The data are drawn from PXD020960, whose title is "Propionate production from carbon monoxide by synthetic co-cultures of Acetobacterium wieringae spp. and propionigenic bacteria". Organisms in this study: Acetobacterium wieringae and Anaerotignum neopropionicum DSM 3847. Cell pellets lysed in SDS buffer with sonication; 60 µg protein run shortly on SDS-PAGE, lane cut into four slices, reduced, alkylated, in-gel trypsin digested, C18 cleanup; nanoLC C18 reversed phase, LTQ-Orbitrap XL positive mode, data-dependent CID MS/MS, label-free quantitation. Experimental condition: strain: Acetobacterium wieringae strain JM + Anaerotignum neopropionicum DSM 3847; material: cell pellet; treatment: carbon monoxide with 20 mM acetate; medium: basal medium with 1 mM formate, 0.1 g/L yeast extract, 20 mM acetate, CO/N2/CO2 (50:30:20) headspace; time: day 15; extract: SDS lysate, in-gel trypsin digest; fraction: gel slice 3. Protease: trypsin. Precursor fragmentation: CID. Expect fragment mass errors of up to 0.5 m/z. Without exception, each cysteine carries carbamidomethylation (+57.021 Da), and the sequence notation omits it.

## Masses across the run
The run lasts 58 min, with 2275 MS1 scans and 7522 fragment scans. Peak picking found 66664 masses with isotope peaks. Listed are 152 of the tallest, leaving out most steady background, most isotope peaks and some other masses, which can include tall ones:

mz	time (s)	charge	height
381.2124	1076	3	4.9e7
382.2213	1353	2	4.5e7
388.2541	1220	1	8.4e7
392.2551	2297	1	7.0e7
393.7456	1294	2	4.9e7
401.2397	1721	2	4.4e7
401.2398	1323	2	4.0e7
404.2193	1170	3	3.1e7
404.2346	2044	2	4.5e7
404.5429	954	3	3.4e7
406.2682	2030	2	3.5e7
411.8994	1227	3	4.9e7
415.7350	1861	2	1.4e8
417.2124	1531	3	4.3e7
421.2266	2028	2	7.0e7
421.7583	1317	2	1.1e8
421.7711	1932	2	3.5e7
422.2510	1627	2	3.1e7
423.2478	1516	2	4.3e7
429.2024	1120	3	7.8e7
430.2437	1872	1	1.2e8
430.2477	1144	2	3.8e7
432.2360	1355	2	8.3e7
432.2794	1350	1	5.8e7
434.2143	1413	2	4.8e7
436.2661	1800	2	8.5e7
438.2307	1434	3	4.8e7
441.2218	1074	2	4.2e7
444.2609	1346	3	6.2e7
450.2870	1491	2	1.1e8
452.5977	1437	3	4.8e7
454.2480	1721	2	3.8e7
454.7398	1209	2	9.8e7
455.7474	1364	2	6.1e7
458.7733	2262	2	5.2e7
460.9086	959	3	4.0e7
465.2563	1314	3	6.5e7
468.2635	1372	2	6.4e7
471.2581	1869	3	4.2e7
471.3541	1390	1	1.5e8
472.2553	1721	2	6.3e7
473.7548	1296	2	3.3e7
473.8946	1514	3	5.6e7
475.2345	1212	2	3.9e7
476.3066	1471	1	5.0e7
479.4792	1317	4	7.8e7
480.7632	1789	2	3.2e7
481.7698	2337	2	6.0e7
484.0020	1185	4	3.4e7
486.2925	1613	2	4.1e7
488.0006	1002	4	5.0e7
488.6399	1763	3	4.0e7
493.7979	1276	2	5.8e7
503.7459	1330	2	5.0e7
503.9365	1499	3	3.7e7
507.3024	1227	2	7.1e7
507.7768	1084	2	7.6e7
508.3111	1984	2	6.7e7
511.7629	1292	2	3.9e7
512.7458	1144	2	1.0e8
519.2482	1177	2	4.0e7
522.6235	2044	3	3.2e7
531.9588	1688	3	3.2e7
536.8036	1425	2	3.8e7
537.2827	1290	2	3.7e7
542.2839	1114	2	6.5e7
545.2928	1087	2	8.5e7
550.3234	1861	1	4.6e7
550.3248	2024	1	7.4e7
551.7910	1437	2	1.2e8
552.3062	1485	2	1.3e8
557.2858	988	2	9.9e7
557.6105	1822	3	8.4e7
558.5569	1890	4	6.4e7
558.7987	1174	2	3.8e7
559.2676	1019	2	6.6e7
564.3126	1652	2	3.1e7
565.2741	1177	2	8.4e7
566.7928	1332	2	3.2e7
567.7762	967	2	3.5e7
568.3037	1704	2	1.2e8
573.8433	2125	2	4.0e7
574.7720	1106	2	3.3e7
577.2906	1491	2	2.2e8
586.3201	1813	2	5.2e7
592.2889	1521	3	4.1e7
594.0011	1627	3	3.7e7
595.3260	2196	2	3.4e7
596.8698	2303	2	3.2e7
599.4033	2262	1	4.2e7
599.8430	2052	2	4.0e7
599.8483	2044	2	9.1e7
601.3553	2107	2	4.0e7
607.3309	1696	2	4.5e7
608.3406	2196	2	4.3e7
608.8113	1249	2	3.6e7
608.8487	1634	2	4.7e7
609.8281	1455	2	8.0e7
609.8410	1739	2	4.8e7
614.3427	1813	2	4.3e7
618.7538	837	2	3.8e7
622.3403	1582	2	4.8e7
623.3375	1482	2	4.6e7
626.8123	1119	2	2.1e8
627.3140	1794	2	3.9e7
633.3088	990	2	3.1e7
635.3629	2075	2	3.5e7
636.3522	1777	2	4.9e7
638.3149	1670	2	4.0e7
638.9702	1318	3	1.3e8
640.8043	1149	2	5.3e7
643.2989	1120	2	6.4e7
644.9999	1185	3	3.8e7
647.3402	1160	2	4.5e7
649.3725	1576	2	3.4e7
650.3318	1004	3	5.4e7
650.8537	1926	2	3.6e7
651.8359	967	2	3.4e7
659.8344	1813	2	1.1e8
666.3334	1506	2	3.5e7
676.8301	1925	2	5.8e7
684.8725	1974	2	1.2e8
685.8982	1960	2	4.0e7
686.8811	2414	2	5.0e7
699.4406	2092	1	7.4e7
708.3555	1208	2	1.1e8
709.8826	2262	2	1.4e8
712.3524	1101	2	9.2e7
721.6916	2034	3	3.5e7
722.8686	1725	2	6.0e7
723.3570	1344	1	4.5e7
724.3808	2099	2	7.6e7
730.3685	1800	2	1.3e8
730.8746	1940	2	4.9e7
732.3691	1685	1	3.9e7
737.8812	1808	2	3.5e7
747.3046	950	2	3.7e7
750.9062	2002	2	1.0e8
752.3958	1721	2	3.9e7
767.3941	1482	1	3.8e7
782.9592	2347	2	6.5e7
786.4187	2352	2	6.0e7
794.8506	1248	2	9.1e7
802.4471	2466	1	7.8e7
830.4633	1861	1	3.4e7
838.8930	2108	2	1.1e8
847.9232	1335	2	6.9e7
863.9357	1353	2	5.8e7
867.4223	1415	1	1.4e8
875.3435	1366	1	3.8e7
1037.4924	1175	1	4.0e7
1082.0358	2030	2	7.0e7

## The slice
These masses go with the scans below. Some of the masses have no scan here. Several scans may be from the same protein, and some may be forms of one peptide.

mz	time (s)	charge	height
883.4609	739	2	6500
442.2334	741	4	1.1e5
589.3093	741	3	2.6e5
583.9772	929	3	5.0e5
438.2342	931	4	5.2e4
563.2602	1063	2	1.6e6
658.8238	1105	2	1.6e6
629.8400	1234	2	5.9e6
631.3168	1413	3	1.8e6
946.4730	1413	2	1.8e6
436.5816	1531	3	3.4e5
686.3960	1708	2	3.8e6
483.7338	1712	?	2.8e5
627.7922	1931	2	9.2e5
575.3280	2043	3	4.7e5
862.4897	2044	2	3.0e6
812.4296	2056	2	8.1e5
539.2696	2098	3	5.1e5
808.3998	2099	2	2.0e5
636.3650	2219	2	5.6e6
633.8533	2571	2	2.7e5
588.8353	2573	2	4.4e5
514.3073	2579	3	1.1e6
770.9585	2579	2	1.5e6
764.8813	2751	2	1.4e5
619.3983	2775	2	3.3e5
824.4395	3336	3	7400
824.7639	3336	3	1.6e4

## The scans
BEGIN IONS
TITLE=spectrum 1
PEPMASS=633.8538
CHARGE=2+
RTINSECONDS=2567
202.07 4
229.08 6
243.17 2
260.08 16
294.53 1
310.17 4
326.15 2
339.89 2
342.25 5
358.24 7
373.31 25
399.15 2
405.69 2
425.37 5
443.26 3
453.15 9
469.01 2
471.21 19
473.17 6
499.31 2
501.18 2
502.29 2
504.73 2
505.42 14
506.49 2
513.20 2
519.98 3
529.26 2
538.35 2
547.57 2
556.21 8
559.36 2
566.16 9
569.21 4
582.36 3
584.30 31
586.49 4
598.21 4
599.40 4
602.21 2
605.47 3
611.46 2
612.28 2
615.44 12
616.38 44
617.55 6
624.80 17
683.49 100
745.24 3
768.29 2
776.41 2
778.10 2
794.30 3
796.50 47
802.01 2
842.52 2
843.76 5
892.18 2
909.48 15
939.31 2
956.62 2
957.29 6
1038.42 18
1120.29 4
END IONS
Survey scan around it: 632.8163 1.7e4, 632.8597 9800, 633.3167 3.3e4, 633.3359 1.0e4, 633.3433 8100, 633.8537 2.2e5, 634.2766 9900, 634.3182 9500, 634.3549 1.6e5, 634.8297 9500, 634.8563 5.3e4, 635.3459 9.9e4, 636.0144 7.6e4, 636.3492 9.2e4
Ion assignments:
* 683.49 = y5
* 796.50 = y6
* 584.30 = b5
* 471.21 = b4
* 1038.42 = y8
* 624.80 = p-H2O²⁺
* 909.48 = y7
* 453.15 = b4-H2O
* 566.16 = b5-H2O
* 556.21 = a5
* 358.24 = b3
* 229.08 = b2
* 473.17 = y3
* 342.25 = y5²⁺
* 586.49 = y4
* 310.17 = y2
* 569.21 = y4-NH3
* 443.26 = a4
* 519.98 = y8²⁺
* 794.30 = b7
Candidate: LDELLPLYYK
Conf.: very high
Other possibilities: none

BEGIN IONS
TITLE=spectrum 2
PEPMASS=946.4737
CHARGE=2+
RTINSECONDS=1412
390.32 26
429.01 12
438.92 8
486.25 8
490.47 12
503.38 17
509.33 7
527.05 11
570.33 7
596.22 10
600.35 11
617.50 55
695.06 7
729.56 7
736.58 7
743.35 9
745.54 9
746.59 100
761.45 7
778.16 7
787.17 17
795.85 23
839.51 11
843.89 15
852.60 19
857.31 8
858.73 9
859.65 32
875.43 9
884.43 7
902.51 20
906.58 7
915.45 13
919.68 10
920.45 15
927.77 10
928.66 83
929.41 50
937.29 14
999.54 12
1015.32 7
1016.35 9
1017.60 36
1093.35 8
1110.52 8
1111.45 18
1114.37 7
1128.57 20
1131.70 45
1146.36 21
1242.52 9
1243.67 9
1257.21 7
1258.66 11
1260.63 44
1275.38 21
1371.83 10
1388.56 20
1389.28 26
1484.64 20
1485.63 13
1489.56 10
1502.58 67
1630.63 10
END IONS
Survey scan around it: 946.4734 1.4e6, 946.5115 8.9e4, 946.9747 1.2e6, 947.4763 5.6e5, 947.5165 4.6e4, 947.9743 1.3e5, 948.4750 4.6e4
Ion assignments:
* 746.59 = y6
* 1502.58 = b14
* 617.50 = y5
* 1131.70 = y10
* 1260.63 = y11
* 1017.60 = y9
* 859.65 = y7
* 390.32 = y3
* 795.85 = y14²⁺
* 1128.57 = b11-H2O
* 1484.64 = b14-H2O
* 1388.56 = y12
* 852.60 = y15²⁺
* 503.38 = y4
* 787.17 = y14-H2O²⁺
* 915.45 = b9-NH3
* 1485.63 = b14-H2O iso1
* 999.54 = y9-H2O
* 600.35 = y5-NH3
* 1258.66 = b12-NH3
* 1630.63 = b15
* 1371.83 = b13-H2O or y12-NH3
* 1489.56 = y13
* 745.54 = y13²⁺
* 875.43 = b8
* 1243.67 = y11-NH3
* 743.35 = b7-H2O
* 857.31 = b8-H2O
* 695.06 = y12²⁺
* 729.56 = y6-NH3
* 736.58 = y13-H2O²⁺
* 509.33 = y9²⁺
* 761.45 = b7
Candidate: TSITTQENGTIENIQSR
Conf.: very high
Other possibilities: none

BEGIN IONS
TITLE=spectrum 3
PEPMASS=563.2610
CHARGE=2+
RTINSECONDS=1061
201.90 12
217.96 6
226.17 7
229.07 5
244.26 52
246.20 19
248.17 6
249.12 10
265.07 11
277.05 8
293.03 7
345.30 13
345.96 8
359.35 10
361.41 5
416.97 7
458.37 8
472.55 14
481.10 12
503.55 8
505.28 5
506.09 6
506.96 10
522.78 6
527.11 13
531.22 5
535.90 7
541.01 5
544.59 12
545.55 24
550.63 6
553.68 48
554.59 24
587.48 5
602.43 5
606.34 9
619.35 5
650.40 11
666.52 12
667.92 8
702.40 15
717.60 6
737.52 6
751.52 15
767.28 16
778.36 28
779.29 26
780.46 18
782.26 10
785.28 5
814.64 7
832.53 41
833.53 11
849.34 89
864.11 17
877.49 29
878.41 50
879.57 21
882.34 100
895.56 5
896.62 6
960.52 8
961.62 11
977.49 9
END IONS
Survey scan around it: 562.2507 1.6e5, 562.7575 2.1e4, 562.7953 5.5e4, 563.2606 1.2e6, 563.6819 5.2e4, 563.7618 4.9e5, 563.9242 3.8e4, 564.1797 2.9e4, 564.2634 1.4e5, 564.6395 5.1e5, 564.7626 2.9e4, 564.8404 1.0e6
Ion assignments:
* 882.34 = b7
* 849.34 = y7
* 244.26 = y2
* 767.28 = b6
* 702.40 = y6
* 249.12 = a2
* 506.96 = y8²⁺
* 277.05 = b2
* 458.37 = y4
* 226.17 = y2-H2O
Candidate: LYM(+15.99)DEVDPK
Conf.: very high
Other possibilities: none

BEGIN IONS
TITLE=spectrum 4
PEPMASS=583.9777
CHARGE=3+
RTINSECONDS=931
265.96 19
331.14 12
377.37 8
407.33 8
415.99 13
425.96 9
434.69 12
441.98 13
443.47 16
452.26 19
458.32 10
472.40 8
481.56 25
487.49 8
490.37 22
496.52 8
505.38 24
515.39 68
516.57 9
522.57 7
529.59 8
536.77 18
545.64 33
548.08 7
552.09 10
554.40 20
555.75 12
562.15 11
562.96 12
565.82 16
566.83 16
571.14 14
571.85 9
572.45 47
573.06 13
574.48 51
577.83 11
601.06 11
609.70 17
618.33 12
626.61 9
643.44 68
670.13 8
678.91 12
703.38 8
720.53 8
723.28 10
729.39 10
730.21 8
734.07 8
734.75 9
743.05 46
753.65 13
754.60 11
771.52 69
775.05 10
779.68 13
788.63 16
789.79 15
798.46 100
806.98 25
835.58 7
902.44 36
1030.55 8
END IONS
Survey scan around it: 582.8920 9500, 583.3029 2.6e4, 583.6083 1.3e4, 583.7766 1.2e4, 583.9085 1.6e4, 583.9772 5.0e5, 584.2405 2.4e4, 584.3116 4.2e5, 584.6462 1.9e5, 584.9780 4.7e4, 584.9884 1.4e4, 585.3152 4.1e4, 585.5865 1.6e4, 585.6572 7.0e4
Ion assignments:
* 771.52 = y7
* 515.39 = y5
* 643.44 = y6
* 743.05 = y13²⁺
* 902.44 = y8
* 806.98 = y14²⁺
* 490.37 = b8²⁺
* 554.40 = b9²⁺
* 788.63 = b14²⁺
* 618.33 = b10²⁺
* 678.91 = y12²⁺
* 458.32 = y4
* 516.57 = y5 iso1
* 1030.55 = y9
* 670.13 = y12-H2O²⁺
* 703.38 = b6-NH3
* 734.07 = y13-H2O²⁺
* 720.53 = b6
Candidate: HQKPTQQMQQGGIIR
Conf.: very high
Other possibilities: none

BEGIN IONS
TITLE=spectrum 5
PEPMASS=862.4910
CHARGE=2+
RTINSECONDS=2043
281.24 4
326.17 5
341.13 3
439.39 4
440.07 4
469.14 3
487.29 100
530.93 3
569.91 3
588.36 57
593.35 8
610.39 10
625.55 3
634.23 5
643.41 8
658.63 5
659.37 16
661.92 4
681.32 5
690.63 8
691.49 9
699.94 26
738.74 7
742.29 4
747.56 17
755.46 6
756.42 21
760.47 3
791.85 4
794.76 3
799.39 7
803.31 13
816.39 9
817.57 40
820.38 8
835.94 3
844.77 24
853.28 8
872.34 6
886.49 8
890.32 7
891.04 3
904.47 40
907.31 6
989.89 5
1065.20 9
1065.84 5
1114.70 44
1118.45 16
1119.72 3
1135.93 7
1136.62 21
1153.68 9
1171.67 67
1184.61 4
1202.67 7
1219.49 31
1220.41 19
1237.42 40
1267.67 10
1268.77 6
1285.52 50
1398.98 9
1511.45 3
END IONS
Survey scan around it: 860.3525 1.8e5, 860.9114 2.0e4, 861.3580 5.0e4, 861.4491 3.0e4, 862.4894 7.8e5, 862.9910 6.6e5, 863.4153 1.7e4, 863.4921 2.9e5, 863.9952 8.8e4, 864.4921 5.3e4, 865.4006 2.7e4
Ion assignments:
* 487.29 = y5
* 1171.67 = y13
* 588.36 = y6
* 1285.52 = y14
* 1114.70 = y12
* 904.47 = y10
* 817.57 = y9
* 699.94 = y15²⁺
* 1136.62 = b12
* 756.42 = y16²⁺
* 747.56 = y16-H2O²⁺
* 659.37 = y7
* 803.31 = b8-NH3
* 1267.67 = y14-H2O
* 610.39 = b6
* 1398.98 = y15
* 1153.68 = y13-H2O
* 690.63 = b7-NH3
* 593.35 = b6-NH3
* 643.41 = y14²⁺
* 886.49 = y10-H2O
* 820.38 = b8
* 799.39 = y9-H2O
* 326.17 = b3
* 1065.84 = b11
* 439.39 = b4
* 742.29 = y8-H2O
* 469.14 = y5-H2O
* 760.47 = y8
* 1119.72 = b12-NH3
Candidate: IVIINGPLSGTATPTGGR
Conf.: very high
Other possibilities: none

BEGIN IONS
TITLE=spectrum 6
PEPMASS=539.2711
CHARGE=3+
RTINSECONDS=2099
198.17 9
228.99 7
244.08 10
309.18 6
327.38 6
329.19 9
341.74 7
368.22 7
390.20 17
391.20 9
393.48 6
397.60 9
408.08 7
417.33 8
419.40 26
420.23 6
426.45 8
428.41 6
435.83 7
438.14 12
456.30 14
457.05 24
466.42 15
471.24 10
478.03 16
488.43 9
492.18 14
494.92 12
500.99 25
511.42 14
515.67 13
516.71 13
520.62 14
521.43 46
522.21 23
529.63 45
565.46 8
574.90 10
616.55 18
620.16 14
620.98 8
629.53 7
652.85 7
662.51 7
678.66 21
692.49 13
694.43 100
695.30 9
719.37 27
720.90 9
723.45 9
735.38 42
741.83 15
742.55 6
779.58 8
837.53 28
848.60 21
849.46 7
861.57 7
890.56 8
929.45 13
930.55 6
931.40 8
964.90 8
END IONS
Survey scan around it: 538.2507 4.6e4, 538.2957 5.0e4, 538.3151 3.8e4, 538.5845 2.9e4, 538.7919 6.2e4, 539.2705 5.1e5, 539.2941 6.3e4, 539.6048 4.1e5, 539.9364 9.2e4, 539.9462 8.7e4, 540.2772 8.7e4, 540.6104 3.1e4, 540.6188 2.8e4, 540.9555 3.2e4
Ion assignments:
* 694.43 = y12²⁺
* 735.38 = b13²⁺
* 837.53 = b8
* 419.40 = b8²⁺
* 500.99 = b9²⁺
* 616.55 = y5
* 488.43 = y4
* 779.58 = y6
* 629.53 = b11²⁺
Candidate: DLGHVEDAYQEVLK
Conf.: very high
Other possibilities: none

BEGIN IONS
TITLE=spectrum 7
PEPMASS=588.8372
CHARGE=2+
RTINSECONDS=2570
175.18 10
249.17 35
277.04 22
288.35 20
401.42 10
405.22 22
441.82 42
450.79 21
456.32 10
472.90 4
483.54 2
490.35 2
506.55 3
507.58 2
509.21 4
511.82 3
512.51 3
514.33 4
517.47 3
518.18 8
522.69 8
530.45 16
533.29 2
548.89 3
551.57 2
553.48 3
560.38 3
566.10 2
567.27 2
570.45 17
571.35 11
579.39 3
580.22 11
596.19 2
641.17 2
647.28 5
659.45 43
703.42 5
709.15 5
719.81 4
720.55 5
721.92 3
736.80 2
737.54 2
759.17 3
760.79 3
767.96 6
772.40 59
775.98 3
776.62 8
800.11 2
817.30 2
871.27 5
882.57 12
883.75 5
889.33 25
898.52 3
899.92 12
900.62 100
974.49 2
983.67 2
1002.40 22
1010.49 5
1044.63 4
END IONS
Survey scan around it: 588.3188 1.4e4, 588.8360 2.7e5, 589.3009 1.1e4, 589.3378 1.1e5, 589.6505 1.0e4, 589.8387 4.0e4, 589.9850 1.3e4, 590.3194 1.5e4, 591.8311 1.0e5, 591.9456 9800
Ion assignments:
* 900.62 = y7
* 772.40 = y6
* 659.45 = y5
* 441.82 = y7-H2O²⁺
* 249.17 = a2
* 889.33 = b7
* 405.22 = b3
* 277.04 = b2
* 1002.40 = b8
* 450.79 = y7²⁺
* 288.35 = y2
* 530.45 = y4
* 882.57 = y7-H2O
* 580.22 = p-H2O²⁺
* 175.18 = y1
* 401.42 = y3
* 776.62 = b6
* 647.28 = b5
* 883.75 = y7-H2O iso1
* 512.51 = y4-H2O
* 490.35 = a4
Candidate: YIQLEELIR
Conf.: very high
Other possibilities: none

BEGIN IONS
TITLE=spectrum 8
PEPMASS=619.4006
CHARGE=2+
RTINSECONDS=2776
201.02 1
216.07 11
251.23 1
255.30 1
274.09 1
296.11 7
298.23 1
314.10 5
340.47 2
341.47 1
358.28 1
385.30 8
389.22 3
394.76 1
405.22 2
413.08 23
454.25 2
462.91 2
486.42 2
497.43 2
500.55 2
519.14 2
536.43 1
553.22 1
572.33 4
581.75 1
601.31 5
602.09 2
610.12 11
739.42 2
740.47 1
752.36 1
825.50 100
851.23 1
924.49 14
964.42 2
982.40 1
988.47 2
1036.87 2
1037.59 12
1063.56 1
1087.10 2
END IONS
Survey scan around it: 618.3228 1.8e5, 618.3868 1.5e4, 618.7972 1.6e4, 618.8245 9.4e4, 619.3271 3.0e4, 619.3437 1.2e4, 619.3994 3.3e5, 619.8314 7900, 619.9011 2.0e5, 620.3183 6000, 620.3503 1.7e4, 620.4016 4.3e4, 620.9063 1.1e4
Ion assignments:
* 825.50 = y7
* 413.08 = b4
* 924.49 = y8
* 1037.59 = y9
* 610.12 = p-H2O²⁺
* 385.30 = a4
* 296.11 = b3-H2O
* 314.10 = b3
* 964.42 = b9
* 462.91 = y8²⁺
Candidate: VTIVPLEVIVR
Conf.: very high
Other possibilities: none

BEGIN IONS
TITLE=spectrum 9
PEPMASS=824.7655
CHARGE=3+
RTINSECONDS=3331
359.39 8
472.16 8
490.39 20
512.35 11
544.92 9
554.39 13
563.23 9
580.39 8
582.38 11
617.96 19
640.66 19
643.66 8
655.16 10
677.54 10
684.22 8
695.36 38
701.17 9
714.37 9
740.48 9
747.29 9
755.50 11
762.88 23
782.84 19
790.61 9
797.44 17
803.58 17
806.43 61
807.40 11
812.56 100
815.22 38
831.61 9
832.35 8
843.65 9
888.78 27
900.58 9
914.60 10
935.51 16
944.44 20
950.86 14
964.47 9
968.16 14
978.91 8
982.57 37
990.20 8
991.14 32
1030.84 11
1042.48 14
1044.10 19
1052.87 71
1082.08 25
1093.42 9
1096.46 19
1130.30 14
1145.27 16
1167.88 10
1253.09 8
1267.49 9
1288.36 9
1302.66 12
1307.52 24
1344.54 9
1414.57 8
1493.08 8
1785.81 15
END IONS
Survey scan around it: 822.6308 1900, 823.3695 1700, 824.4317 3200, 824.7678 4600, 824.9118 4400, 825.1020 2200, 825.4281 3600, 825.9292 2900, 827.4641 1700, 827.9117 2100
Ion assignments:
* 1052.87 = b21-H2O²⁺
* 695.36 = y7
* 982.57 = y19-H2O²⁺
* 991.14 = y19²⁺
* 490.39 = b5
* 944.44 = b9
* 1042.48 = y20²⁺
* 968.16 = b19²⁺
* 755.50 = y15-H2O²⁺
* 740.48 = b14²⁺
* 1267.49 = b12
* 472.16 = b5-H2O
* 832.35 = b16²⁺
Candidate: AGM(+15.99)LTPEDIPPEIVALIGTTSSSR selected as M+1
Conf.: moderate
Other possibilities: none

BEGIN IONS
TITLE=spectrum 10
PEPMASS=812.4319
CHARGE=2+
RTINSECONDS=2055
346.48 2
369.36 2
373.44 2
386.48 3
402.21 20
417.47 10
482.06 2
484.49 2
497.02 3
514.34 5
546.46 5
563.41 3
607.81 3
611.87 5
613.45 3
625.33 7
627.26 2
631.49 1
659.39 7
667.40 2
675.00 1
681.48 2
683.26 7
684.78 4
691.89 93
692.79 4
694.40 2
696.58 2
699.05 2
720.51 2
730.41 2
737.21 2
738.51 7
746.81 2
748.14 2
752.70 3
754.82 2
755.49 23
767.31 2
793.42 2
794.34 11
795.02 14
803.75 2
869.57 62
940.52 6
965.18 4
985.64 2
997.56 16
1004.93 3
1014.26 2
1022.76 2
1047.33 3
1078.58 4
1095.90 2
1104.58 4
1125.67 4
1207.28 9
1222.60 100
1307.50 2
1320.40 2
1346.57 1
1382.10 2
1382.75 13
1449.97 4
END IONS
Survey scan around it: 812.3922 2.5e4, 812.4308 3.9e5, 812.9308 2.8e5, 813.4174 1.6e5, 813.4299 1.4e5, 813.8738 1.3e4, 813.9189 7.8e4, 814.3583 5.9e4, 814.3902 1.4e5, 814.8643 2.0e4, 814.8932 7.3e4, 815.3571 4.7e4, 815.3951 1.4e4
Ion assignments:
* 1222.60 = y11
* 691.89 = y12²⁺
* 869.57 = y7
* 755.49 = b7 or y6-NH3
* 402.21 = b3
* 997.56 = y9
* 1382.75 = y12
* 417.47 = y3
* 659.39 = y5
* 738.51 = b7-NH3
* 940.52 = y8
* 546.46 = y4
* 611.87 = y11²⁺
* 1125.67 = y10
* 1449.97 = b13
* 1078.58 = b10
* 563.41 = y10²⁺
Candidate: LQCPQGAPILEIER
Conf.: very high
Other possibilities: none

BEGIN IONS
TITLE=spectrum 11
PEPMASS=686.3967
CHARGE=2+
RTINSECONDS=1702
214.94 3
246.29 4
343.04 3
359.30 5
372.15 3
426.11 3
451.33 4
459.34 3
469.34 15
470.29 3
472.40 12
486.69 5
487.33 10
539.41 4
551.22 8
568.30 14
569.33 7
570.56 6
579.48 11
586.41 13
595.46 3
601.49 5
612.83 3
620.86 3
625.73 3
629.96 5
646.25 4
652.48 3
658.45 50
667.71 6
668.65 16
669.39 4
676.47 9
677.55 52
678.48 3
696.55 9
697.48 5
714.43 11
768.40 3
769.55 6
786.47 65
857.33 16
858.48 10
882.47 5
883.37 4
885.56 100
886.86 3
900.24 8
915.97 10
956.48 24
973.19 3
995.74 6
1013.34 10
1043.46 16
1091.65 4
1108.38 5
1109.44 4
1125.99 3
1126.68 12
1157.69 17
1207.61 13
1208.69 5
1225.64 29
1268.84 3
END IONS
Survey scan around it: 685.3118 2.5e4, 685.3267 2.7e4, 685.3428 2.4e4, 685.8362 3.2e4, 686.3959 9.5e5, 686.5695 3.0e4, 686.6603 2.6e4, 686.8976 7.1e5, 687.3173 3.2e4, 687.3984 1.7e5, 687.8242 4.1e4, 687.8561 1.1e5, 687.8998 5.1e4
Ion assignments:
* 885.56 = y8
* 786.47 = y7
* 677.55 = p-H2O²⁺
* 658.45 = y6
* 1225.64 = b12
* 956.48 = y9
* 1157.69 = y11
* 1043.46 = y10
* 469.34 = b5-H2O
* 568.30 = b6-H2O
* 586.41 = b6
* 1207.61 = b12-H2O
* 472.40 = y4
* 1126.68 = b11
* 714.43 = b7
* 579.48 = y11²⁺
* 487.33 = b5
* 769.55 = y7-NH3
* 882.47 = b9-H2O
* 359.30 = y3
* 601.49 = y5
* 629.96 = y12²⁺
* 246.29 = y2
* 459.34 = a5
* 768.40 = y7-H2O
Candidate: LTNSAVQGELLVK
Conf.: very high
Other possibilities: none

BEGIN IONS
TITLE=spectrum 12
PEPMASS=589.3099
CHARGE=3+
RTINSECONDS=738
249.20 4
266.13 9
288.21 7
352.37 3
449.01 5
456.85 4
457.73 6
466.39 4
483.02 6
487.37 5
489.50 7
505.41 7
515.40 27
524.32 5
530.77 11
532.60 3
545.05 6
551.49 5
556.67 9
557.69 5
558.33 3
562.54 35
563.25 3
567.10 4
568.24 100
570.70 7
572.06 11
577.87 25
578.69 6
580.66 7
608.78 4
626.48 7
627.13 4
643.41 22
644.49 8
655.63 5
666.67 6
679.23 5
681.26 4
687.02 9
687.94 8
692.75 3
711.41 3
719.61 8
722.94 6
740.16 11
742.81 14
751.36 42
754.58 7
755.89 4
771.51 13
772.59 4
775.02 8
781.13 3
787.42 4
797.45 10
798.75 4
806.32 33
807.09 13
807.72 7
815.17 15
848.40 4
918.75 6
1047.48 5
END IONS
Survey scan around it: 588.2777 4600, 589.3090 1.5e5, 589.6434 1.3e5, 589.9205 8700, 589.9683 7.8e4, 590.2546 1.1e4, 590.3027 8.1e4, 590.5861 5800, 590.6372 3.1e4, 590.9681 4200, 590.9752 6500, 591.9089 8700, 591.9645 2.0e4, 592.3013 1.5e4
Against scan 4, the neutral mass is about 16.00 Da heavier. Shared peaks include scan 4's y5, y6 and y7. Moved by the same mass, divided by the ion's charge: that scan's b9²⁺ to 562.54, y12²⁺ to 687.02, y13²⁺ to 751.36, y14²⁺ to 815.17.
Ion assignments:
* 751.36 = y13²⁺
* 562.54 = b9²⁺
* 515.40 = y5
* 643.41 = y6
* 815.17 = y14²⁺
* 771.51 = y7
* 740.16 = b13²⁺
* 687.02 = y12²⁺
* 266.13 = b2
* 644.49 = y6 iso1
* 288.21 = y2
* 772.59 = y7 iso1
* 848.40 = b7
Candidate: HQKPTQQM(+15.99)QQGGIIR
Conf.: very high
Other possibilities: none

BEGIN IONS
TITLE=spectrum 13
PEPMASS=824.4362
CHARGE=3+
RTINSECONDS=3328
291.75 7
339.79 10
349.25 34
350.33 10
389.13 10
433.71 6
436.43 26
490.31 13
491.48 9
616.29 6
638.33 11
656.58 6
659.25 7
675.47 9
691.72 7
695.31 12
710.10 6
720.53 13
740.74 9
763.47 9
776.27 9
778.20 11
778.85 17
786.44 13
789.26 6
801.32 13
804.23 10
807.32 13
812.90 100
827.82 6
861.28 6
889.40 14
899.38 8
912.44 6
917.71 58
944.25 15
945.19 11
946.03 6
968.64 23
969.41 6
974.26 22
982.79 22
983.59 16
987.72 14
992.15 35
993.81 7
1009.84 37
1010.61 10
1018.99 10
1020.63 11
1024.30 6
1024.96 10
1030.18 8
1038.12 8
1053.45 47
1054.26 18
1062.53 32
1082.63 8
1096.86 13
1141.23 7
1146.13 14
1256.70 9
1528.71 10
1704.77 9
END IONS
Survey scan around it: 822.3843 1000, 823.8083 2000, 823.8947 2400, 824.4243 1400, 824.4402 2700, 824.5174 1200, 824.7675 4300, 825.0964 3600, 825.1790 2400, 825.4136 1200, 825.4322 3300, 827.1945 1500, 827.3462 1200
Ion assignments:
* 917.71 = b18²⁺
* 1053.45 = b21-H2O²⁺
* 1009.84 = b20-H2O²⁺
* 349.25 = y3
* 1062.53 = b21²⁺
* 436.43 = y4
* 982.79 = y19-H2O²⁺
* 944.25 = b9
* 889.40 = b17²⁺
* 490.31 = b5
* 1096.86 = b22-H2O²⁺
* 695.31 = y7
* 638.33 = y6
* 945.19 = b9 iso1
* 389.13 = b4
* 1018.99 = b20²⁺
* 350.33 = y3 iso1
* 740.74 = b14²⁺
* 776.27 = b15²⁺
Candidate: AGM(+15.99)LTPEDIPPEIVALIGTTSSSR
Conf.: moderate
Other possibilities: none

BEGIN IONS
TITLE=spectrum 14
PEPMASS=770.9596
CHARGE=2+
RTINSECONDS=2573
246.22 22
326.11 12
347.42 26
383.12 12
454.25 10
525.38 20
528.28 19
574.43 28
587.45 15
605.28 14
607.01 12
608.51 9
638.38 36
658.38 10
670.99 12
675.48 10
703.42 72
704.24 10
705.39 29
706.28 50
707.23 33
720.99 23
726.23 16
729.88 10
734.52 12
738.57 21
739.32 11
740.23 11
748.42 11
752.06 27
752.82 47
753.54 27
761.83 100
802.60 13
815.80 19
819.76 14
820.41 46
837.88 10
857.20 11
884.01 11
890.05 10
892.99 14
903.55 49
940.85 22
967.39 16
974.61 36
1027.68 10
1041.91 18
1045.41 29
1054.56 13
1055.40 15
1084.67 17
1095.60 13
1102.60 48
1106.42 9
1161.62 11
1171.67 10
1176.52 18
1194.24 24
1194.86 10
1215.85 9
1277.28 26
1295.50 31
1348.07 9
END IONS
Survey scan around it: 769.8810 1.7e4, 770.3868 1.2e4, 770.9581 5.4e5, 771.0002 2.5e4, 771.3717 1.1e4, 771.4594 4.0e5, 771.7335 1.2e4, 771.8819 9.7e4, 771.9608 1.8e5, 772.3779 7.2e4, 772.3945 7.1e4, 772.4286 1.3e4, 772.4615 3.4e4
Ion assignments:
* 761.83 = p-H2O²⁺
* 703.42 = y6
* 903.55 = y8
* 1102.60 = y11
* 974.61 = y9
* 638.38 = b7
* 1045.41 = y10
* 574.43 = y5
* 347.42 = y3
* 246.22 = y2
* 1084.67 = y11-H2O
* 802.60 = y7
* 326.11 = b3
* 739.32 = b8
* 1194.86 = b12
* 704.24 = y6 iso1
* 1027.68 = y10-H2O
* 1215.85 = y12
* 608.51 = y12²⁺
Candidate: IVLLGAATVENLTAR
Conf.: very high
Other possibilities: none

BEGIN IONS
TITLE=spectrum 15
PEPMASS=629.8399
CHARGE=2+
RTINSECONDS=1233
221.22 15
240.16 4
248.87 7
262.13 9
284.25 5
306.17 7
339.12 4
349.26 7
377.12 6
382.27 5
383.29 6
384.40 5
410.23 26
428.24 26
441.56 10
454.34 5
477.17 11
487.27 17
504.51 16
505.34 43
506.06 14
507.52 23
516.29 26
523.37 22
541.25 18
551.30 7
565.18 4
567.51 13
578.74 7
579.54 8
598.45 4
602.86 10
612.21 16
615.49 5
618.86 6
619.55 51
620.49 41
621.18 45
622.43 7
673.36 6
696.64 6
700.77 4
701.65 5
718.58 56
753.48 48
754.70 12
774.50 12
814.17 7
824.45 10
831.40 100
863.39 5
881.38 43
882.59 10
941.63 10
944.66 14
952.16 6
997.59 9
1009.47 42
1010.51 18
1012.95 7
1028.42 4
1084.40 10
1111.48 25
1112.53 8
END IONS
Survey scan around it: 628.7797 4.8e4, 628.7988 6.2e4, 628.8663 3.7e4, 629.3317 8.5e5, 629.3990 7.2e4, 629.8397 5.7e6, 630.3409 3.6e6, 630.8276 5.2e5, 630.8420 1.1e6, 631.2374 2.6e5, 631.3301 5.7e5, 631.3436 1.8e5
Ion assignments:
* 831.40 = y7
* 718.58 = y6
* 619.55 = y5
* 621.18 = p-H2O²⁺
* 428.24 = b5
* 410.23 = b5-H2O
* 523.37 = b6-H2O or y9²⁺
* 541.25 = b6
* 487.27 = y4-NH3
* 504.51 = y4
* 944.66 = y8
* 997.59 = b10
* 262.13 = y2
* 622.43 = b7-H2O
Candidate: AAATIIVDNQSR
Conf.: very high
Other possibilities: none

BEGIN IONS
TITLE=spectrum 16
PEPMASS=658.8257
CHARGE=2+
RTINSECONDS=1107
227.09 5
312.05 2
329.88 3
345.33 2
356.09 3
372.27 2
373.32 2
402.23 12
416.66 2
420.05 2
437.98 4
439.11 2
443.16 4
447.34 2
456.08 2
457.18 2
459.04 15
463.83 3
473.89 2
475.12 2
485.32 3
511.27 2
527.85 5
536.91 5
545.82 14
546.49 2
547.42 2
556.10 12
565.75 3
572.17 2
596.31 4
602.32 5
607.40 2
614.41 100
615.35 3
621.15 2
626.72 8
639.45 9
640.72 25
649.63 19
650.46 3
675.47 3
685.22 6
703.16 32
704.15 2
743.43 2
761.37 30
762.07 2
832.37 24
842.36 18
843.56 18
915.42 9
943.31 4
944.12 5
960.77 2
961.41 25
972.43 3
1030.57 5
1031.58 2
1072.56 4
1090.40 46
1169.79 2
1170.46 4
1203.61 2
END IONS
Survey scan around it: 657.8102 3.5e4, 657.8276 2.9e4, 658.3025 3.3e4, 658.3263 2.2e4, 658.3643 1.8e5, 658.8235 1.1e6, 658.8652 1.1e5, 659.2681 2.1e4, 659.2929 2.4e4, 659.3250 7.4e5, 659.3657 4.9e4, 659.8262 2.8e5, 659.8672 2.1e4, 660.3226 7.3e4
Ion assignments:
* 614.41 = y6
* 1090.40 = y10
* 703.16 = b6
* 761.37 = y7
* 961.41 = y9
* 832.37 = y8
* 649.63 = p-H2O²⁺
* 545.82 = y10²⁺
* 402.23 = y4
* 556.10 = b5
* 915.42 = b8
* 685.22 = b6-H2O
* 602.32 = y11²⁺
* 227.09 = b2
* 596.31 = y6-H2O
* 943.31 = y9-H2O
* 1170.46 = b11
* 1072.56 = y10-H2O
* 972.43 = b9
* 615.35 = y6 iso1
* 485.32 = b4
* 356.09 = b3
* 704.15 = b6 iso1
* 345.33 = y3
* 743.43 = y7-H2O
* 416.66 = y8²⁺
Candidate: LLEEAM(+15.99)PDGPTK
Conf.: very high
Other possibilities: none

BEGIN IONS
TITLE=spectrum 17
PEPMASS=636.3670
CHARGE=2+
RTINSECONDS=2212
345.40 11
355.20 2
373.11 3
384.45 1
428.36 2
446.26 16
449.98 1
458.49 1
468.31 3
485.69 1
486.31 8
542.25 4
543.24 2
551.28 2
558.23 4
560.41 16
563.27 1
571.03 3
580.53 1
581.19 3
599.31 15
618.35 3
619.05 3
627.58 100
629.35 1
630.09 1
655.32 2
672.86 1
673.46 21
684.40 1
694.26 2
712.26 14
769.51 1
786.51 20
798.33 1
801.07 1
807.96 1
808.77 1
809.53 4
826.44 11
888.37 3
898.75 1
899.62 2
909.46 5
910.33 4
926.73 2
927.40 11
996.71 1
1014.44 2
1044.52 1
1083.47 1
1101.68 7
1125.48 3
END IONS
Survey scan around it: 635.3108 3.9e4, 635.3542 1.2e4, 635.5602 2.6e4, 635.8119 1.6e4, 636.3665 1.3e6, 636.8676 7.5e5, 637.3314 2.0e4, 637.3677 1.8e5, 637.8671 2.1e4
Ion assignments:
* 627.58 = p-H2O²⁺
* 673.46 = y6
* 786.51 = y7
* 560.41 = y5
* 446.26 = y4
* 599.31 = b6
* 712.26 = b7
* 826.44 = b8
* 927.40 = b9
* 345.40 = y3
* 486.31 = b5
* 1101.68 = y10
* 909.46 = b9-H2O
* 809.53 = b8-NH3
* 581.19 = b6-H2O
* 1125.48 = b11
* 468.31 = b5-H2O
* 373.11 = b4
* 551.28 = y10²⁺
* 899.62 = y8
Candidate: GISDILLNTPTK
Conf.: very high
Other possibilities: none

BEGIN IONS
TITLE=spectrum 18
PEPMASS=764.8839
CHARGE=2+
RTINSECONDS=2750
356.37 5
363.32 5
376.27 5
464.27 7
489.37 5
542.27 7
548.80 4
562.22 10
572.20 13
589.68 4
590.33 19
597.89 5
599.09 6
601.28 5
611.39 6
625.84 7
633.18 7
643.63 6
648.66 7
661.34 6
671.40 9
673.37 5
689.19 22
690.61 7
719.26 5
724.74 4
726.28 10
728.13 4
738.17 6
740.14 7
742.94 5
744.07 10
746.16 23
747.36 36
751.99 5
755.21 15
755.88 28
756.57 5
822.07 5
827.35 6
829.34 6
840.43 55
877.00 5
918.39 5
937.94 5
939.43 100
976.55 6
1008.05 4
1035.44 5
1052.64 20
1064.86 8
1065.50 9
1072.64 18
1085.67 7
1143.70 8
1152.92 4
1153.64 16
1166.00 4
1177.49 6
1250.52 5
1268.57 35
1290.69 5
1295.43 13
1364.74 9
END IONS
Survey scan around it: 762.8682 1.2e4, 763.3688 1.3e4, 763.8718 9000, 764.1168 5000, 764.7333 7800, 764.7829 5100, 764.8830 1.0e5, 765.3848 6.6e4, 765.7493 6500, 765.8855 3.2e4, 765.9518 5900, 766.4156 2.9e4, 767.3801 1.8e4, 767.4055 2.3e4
Ion assignments:
* 939.43 = y8
* 840.43 = y7
* 1268.57 = y11
* 755.88 = p-H2O²⁺
* 689.19 = b6
* 1052.64 = y9
* 590.33 = b5
* 1153.64 = y10
* 1295.43 = b11
* 572.20 = b5-H2O
* 726.28 = y6
* 562.22 = a5
* 1364.74 = b12-H2O
* 671.40 = b6-H2O
* 1065.50 = b9
* 464.27 = y4
* 611.39 = y5
* 661.34 = a6
* 918.39 = b8
* 363.32 = y3
* 376.27 = b3
* 1035.44 = y9-NH3
* 1250.52 = y11-H2O
Candidate: LFDTLVNDFTESK
Conf.: very high
Other possibilities: none

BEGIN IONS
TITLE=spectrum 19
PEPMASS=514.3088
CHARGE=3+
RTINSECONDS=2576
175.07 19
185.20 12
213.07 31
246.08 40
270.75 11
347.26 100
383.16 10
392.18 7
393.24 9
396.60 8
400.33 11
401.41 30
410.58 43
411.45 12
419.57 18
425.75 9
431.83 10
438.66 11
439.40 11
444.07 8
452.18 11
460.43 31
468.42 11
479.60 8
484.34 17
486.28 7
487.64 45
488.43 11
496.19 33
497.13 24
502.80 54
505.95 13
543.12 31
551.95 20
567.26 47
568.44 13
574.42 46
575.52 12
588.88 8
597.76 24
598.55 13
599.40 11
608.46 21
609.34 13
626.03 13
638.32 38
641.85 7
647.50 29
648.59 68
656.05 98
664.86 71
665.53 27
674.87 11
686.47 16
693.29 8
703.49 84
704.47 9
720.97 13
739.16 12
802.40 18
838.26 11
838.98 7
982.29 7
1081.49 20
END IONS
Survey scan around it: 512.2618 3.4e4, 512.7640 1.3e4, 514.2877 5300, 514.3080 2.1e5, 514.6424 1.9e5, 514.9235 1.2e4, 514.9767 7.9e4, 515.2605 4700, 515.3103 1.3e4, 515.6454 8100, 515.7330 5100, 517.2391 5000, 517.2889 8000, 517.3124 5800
The same neutral mass as scan 14, in a different charge state and at about the same time. Shared peaks include scan 14's b7, y2, y3, y5, y6, y7 and y12²⁺.
Ion assignments:
* 347.26 = y3
* 703.49 = y6
* 664.86 = y13²⁺
* 648.59 = b13²⁺
* 567.26 = b6
* 574.42 = y5
* 487.64 = y9²⁺
* 246.08 = y2
* 638.32 = b7
* 496.19 = b5
* 460.43 = y4
* 213.07 = b2
* 597.76 = b12²⁺
* 608.46 = y12²⁺
* 1081.49 = b11
* 551.95 = y11²⁺
* 175.07 = y1
* 802.40 = y7
* 419.57 = b9²⁺
* 484.34 = b10²⁺
* 568.44 = b6 iso1
* 185.20 = a2
* 575.52 = y5 iso1
* 439.40 = b4
* 674.87 = b14-H2O²⁺
* 452.18 = y8²⁺
* 704.47 = y6 iso1
* 588.88 = b12-H2O²⁺
Candidate: IVLLGAATVENLTAR
Conf.: very high
Other possibilities: none

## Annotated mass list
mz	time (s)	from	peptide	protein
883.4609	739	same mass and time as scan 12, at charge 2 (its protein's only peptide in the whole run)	HQKPTQQM(+15.99)QQGGIIR	rplX (rests on one peptide)
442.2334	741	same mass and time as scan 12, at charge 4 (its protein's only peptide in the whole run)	HQKPTQQM(+15.99)QQGGIIR	rplX (rests on one peptide)
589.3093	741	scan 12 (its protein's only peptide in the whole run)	HQKPTQQM(+15.99)QQGGIIR	rplX (rests on one peptide)
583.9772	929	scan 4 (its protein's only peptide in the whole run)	HQKPTQQMQQGGIIR	rplX (rests on one peptide)
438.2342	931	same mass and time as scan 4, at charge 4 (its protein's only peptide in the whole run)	HQKPTQQMQQGGIIR	rplX (rests on one peptide)
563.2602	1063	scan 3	LYM(+15.99)DEVDPK	Aldehyde ferredoxin oxidoreductase family protein (A0A5D0WVH4)
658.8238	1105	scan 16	LLEEAM(+15.99)PDGPTK	Aldehyde ferredoxin oxidoreductase family protein (A0A5D0WVH4)
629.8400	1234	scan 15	AAATIIVDNQSR	Ig domain-containing protein (A0A5D0WQ49)
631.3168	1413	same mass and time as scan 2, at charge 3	TSITTQENGTIENIQSR	Ig domain-containing protein (A0A5D0WQ49)
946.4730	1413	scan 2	TSITTQENGTIENIQSR	Ig domain-containing protein (A0A5D0WQ49)
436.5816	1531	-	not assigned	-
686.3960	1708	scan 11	LTNSAVQGELLVK	Ig domain-containing protein (A0A5D0WQ49)
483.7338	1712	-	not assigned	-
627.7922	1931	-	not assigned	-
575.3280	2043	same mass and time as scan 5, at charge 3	IVIINGPLSGTATPTGGR	Aldehyde ferredoxin oxidoreductase family protein (A0A5D0WVH4)
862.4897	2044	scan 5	IVIINGPLSGTATPTGGR	Aldehyde ferredoxin oxidoreductase family protein (A0A5D0WVH4)
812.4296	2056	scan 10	LQCPQGAPILEIER	HTH-type transcriptional repressor YvoA (A0A1F2PM45)
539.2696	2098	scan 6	DLGHVEDAYQEVLK	purC
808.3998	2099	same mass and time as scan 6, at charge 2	DLGHVEDAYQEVLK	purC
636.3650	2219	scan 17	GISDILLNTPTK	Ig domain-containing protein (A0A5D0WQ49)
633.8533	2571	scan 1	LDELLPLYYK	Aldehyde ferredoxin oxidoreductase family protein (A0A5D0WVH4)
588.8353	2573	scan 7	YIQLEELIR	HTH-type transcriptional repressor YvoA (A0A1F2PM45)
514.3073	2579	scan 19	IVLLGAATVENLTAR	Ig domain-containing protein (A0A5D0WQ49)
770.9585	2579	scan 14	IVLLGAATVENLTAR	Ig domain-containing protein (A0A5D0WQ49)
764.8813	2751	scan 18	LFDTLVNDFTESK	Chemotaxis protein CheW (A0ABY6HG79)
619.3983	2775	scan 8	VTIVPLEVIVR	purC
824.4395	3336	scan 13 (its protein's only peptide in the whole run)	AGM(+15.99)LTPEDIPPEIVALIGTTSSSR (uncertain)	Deoxyguanosinetriphosphate triphosphohydrolase-like protein (A0A136WHH2), if the peptide is right (rests on one peptide)
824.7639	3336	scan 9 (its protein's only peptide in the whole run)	AGM(+15.99)LTPEDIPPEIVALIGTTSSSR selected as M+1 (uncertain)	Deoxyguanosinetriphosphate triphosphohydrolase-like protein (A0A136WHH2), if the peptide is right (rests on one peptide)

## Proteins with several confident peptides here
- Scans 1, 3, 5 and 16: 4 peptides of Aldehyde ferredoxin oxidoreductase family protein (FXB42_01365, A0A5D0WVH4, Acetobacterium wieringae). These scans cover residues 41-49, 59-76, 552-563 and 569-578 of its 599 residues.
- Scans 2, 11, 14, 15, 17 and 19: 5 peptides of Ig domain-containing protein (FXB42_08140, A0A5D0WQ49, Acetobacterium wieringae). These scans cover residues 82-94, 118-144 and 157-185 of its 777 residues.
- Scans 6 and 8: 2 peptides of Phosphoribosylaminoimidazole-succinocarboxamide synthase (purC, A0A136WDD6, Anaerotignum neopropionicum). These scans cover residues 84-94 and 218-231 of its 236 residues.
- Scans 7 and 10: 2 peptides of HTH-type transcriptional repressor YvoA (yvoA_1, A0A1F2PM45, Acetobacterium wieringae). These scans cover residues 19-27 and 127-140 of its 249 residues.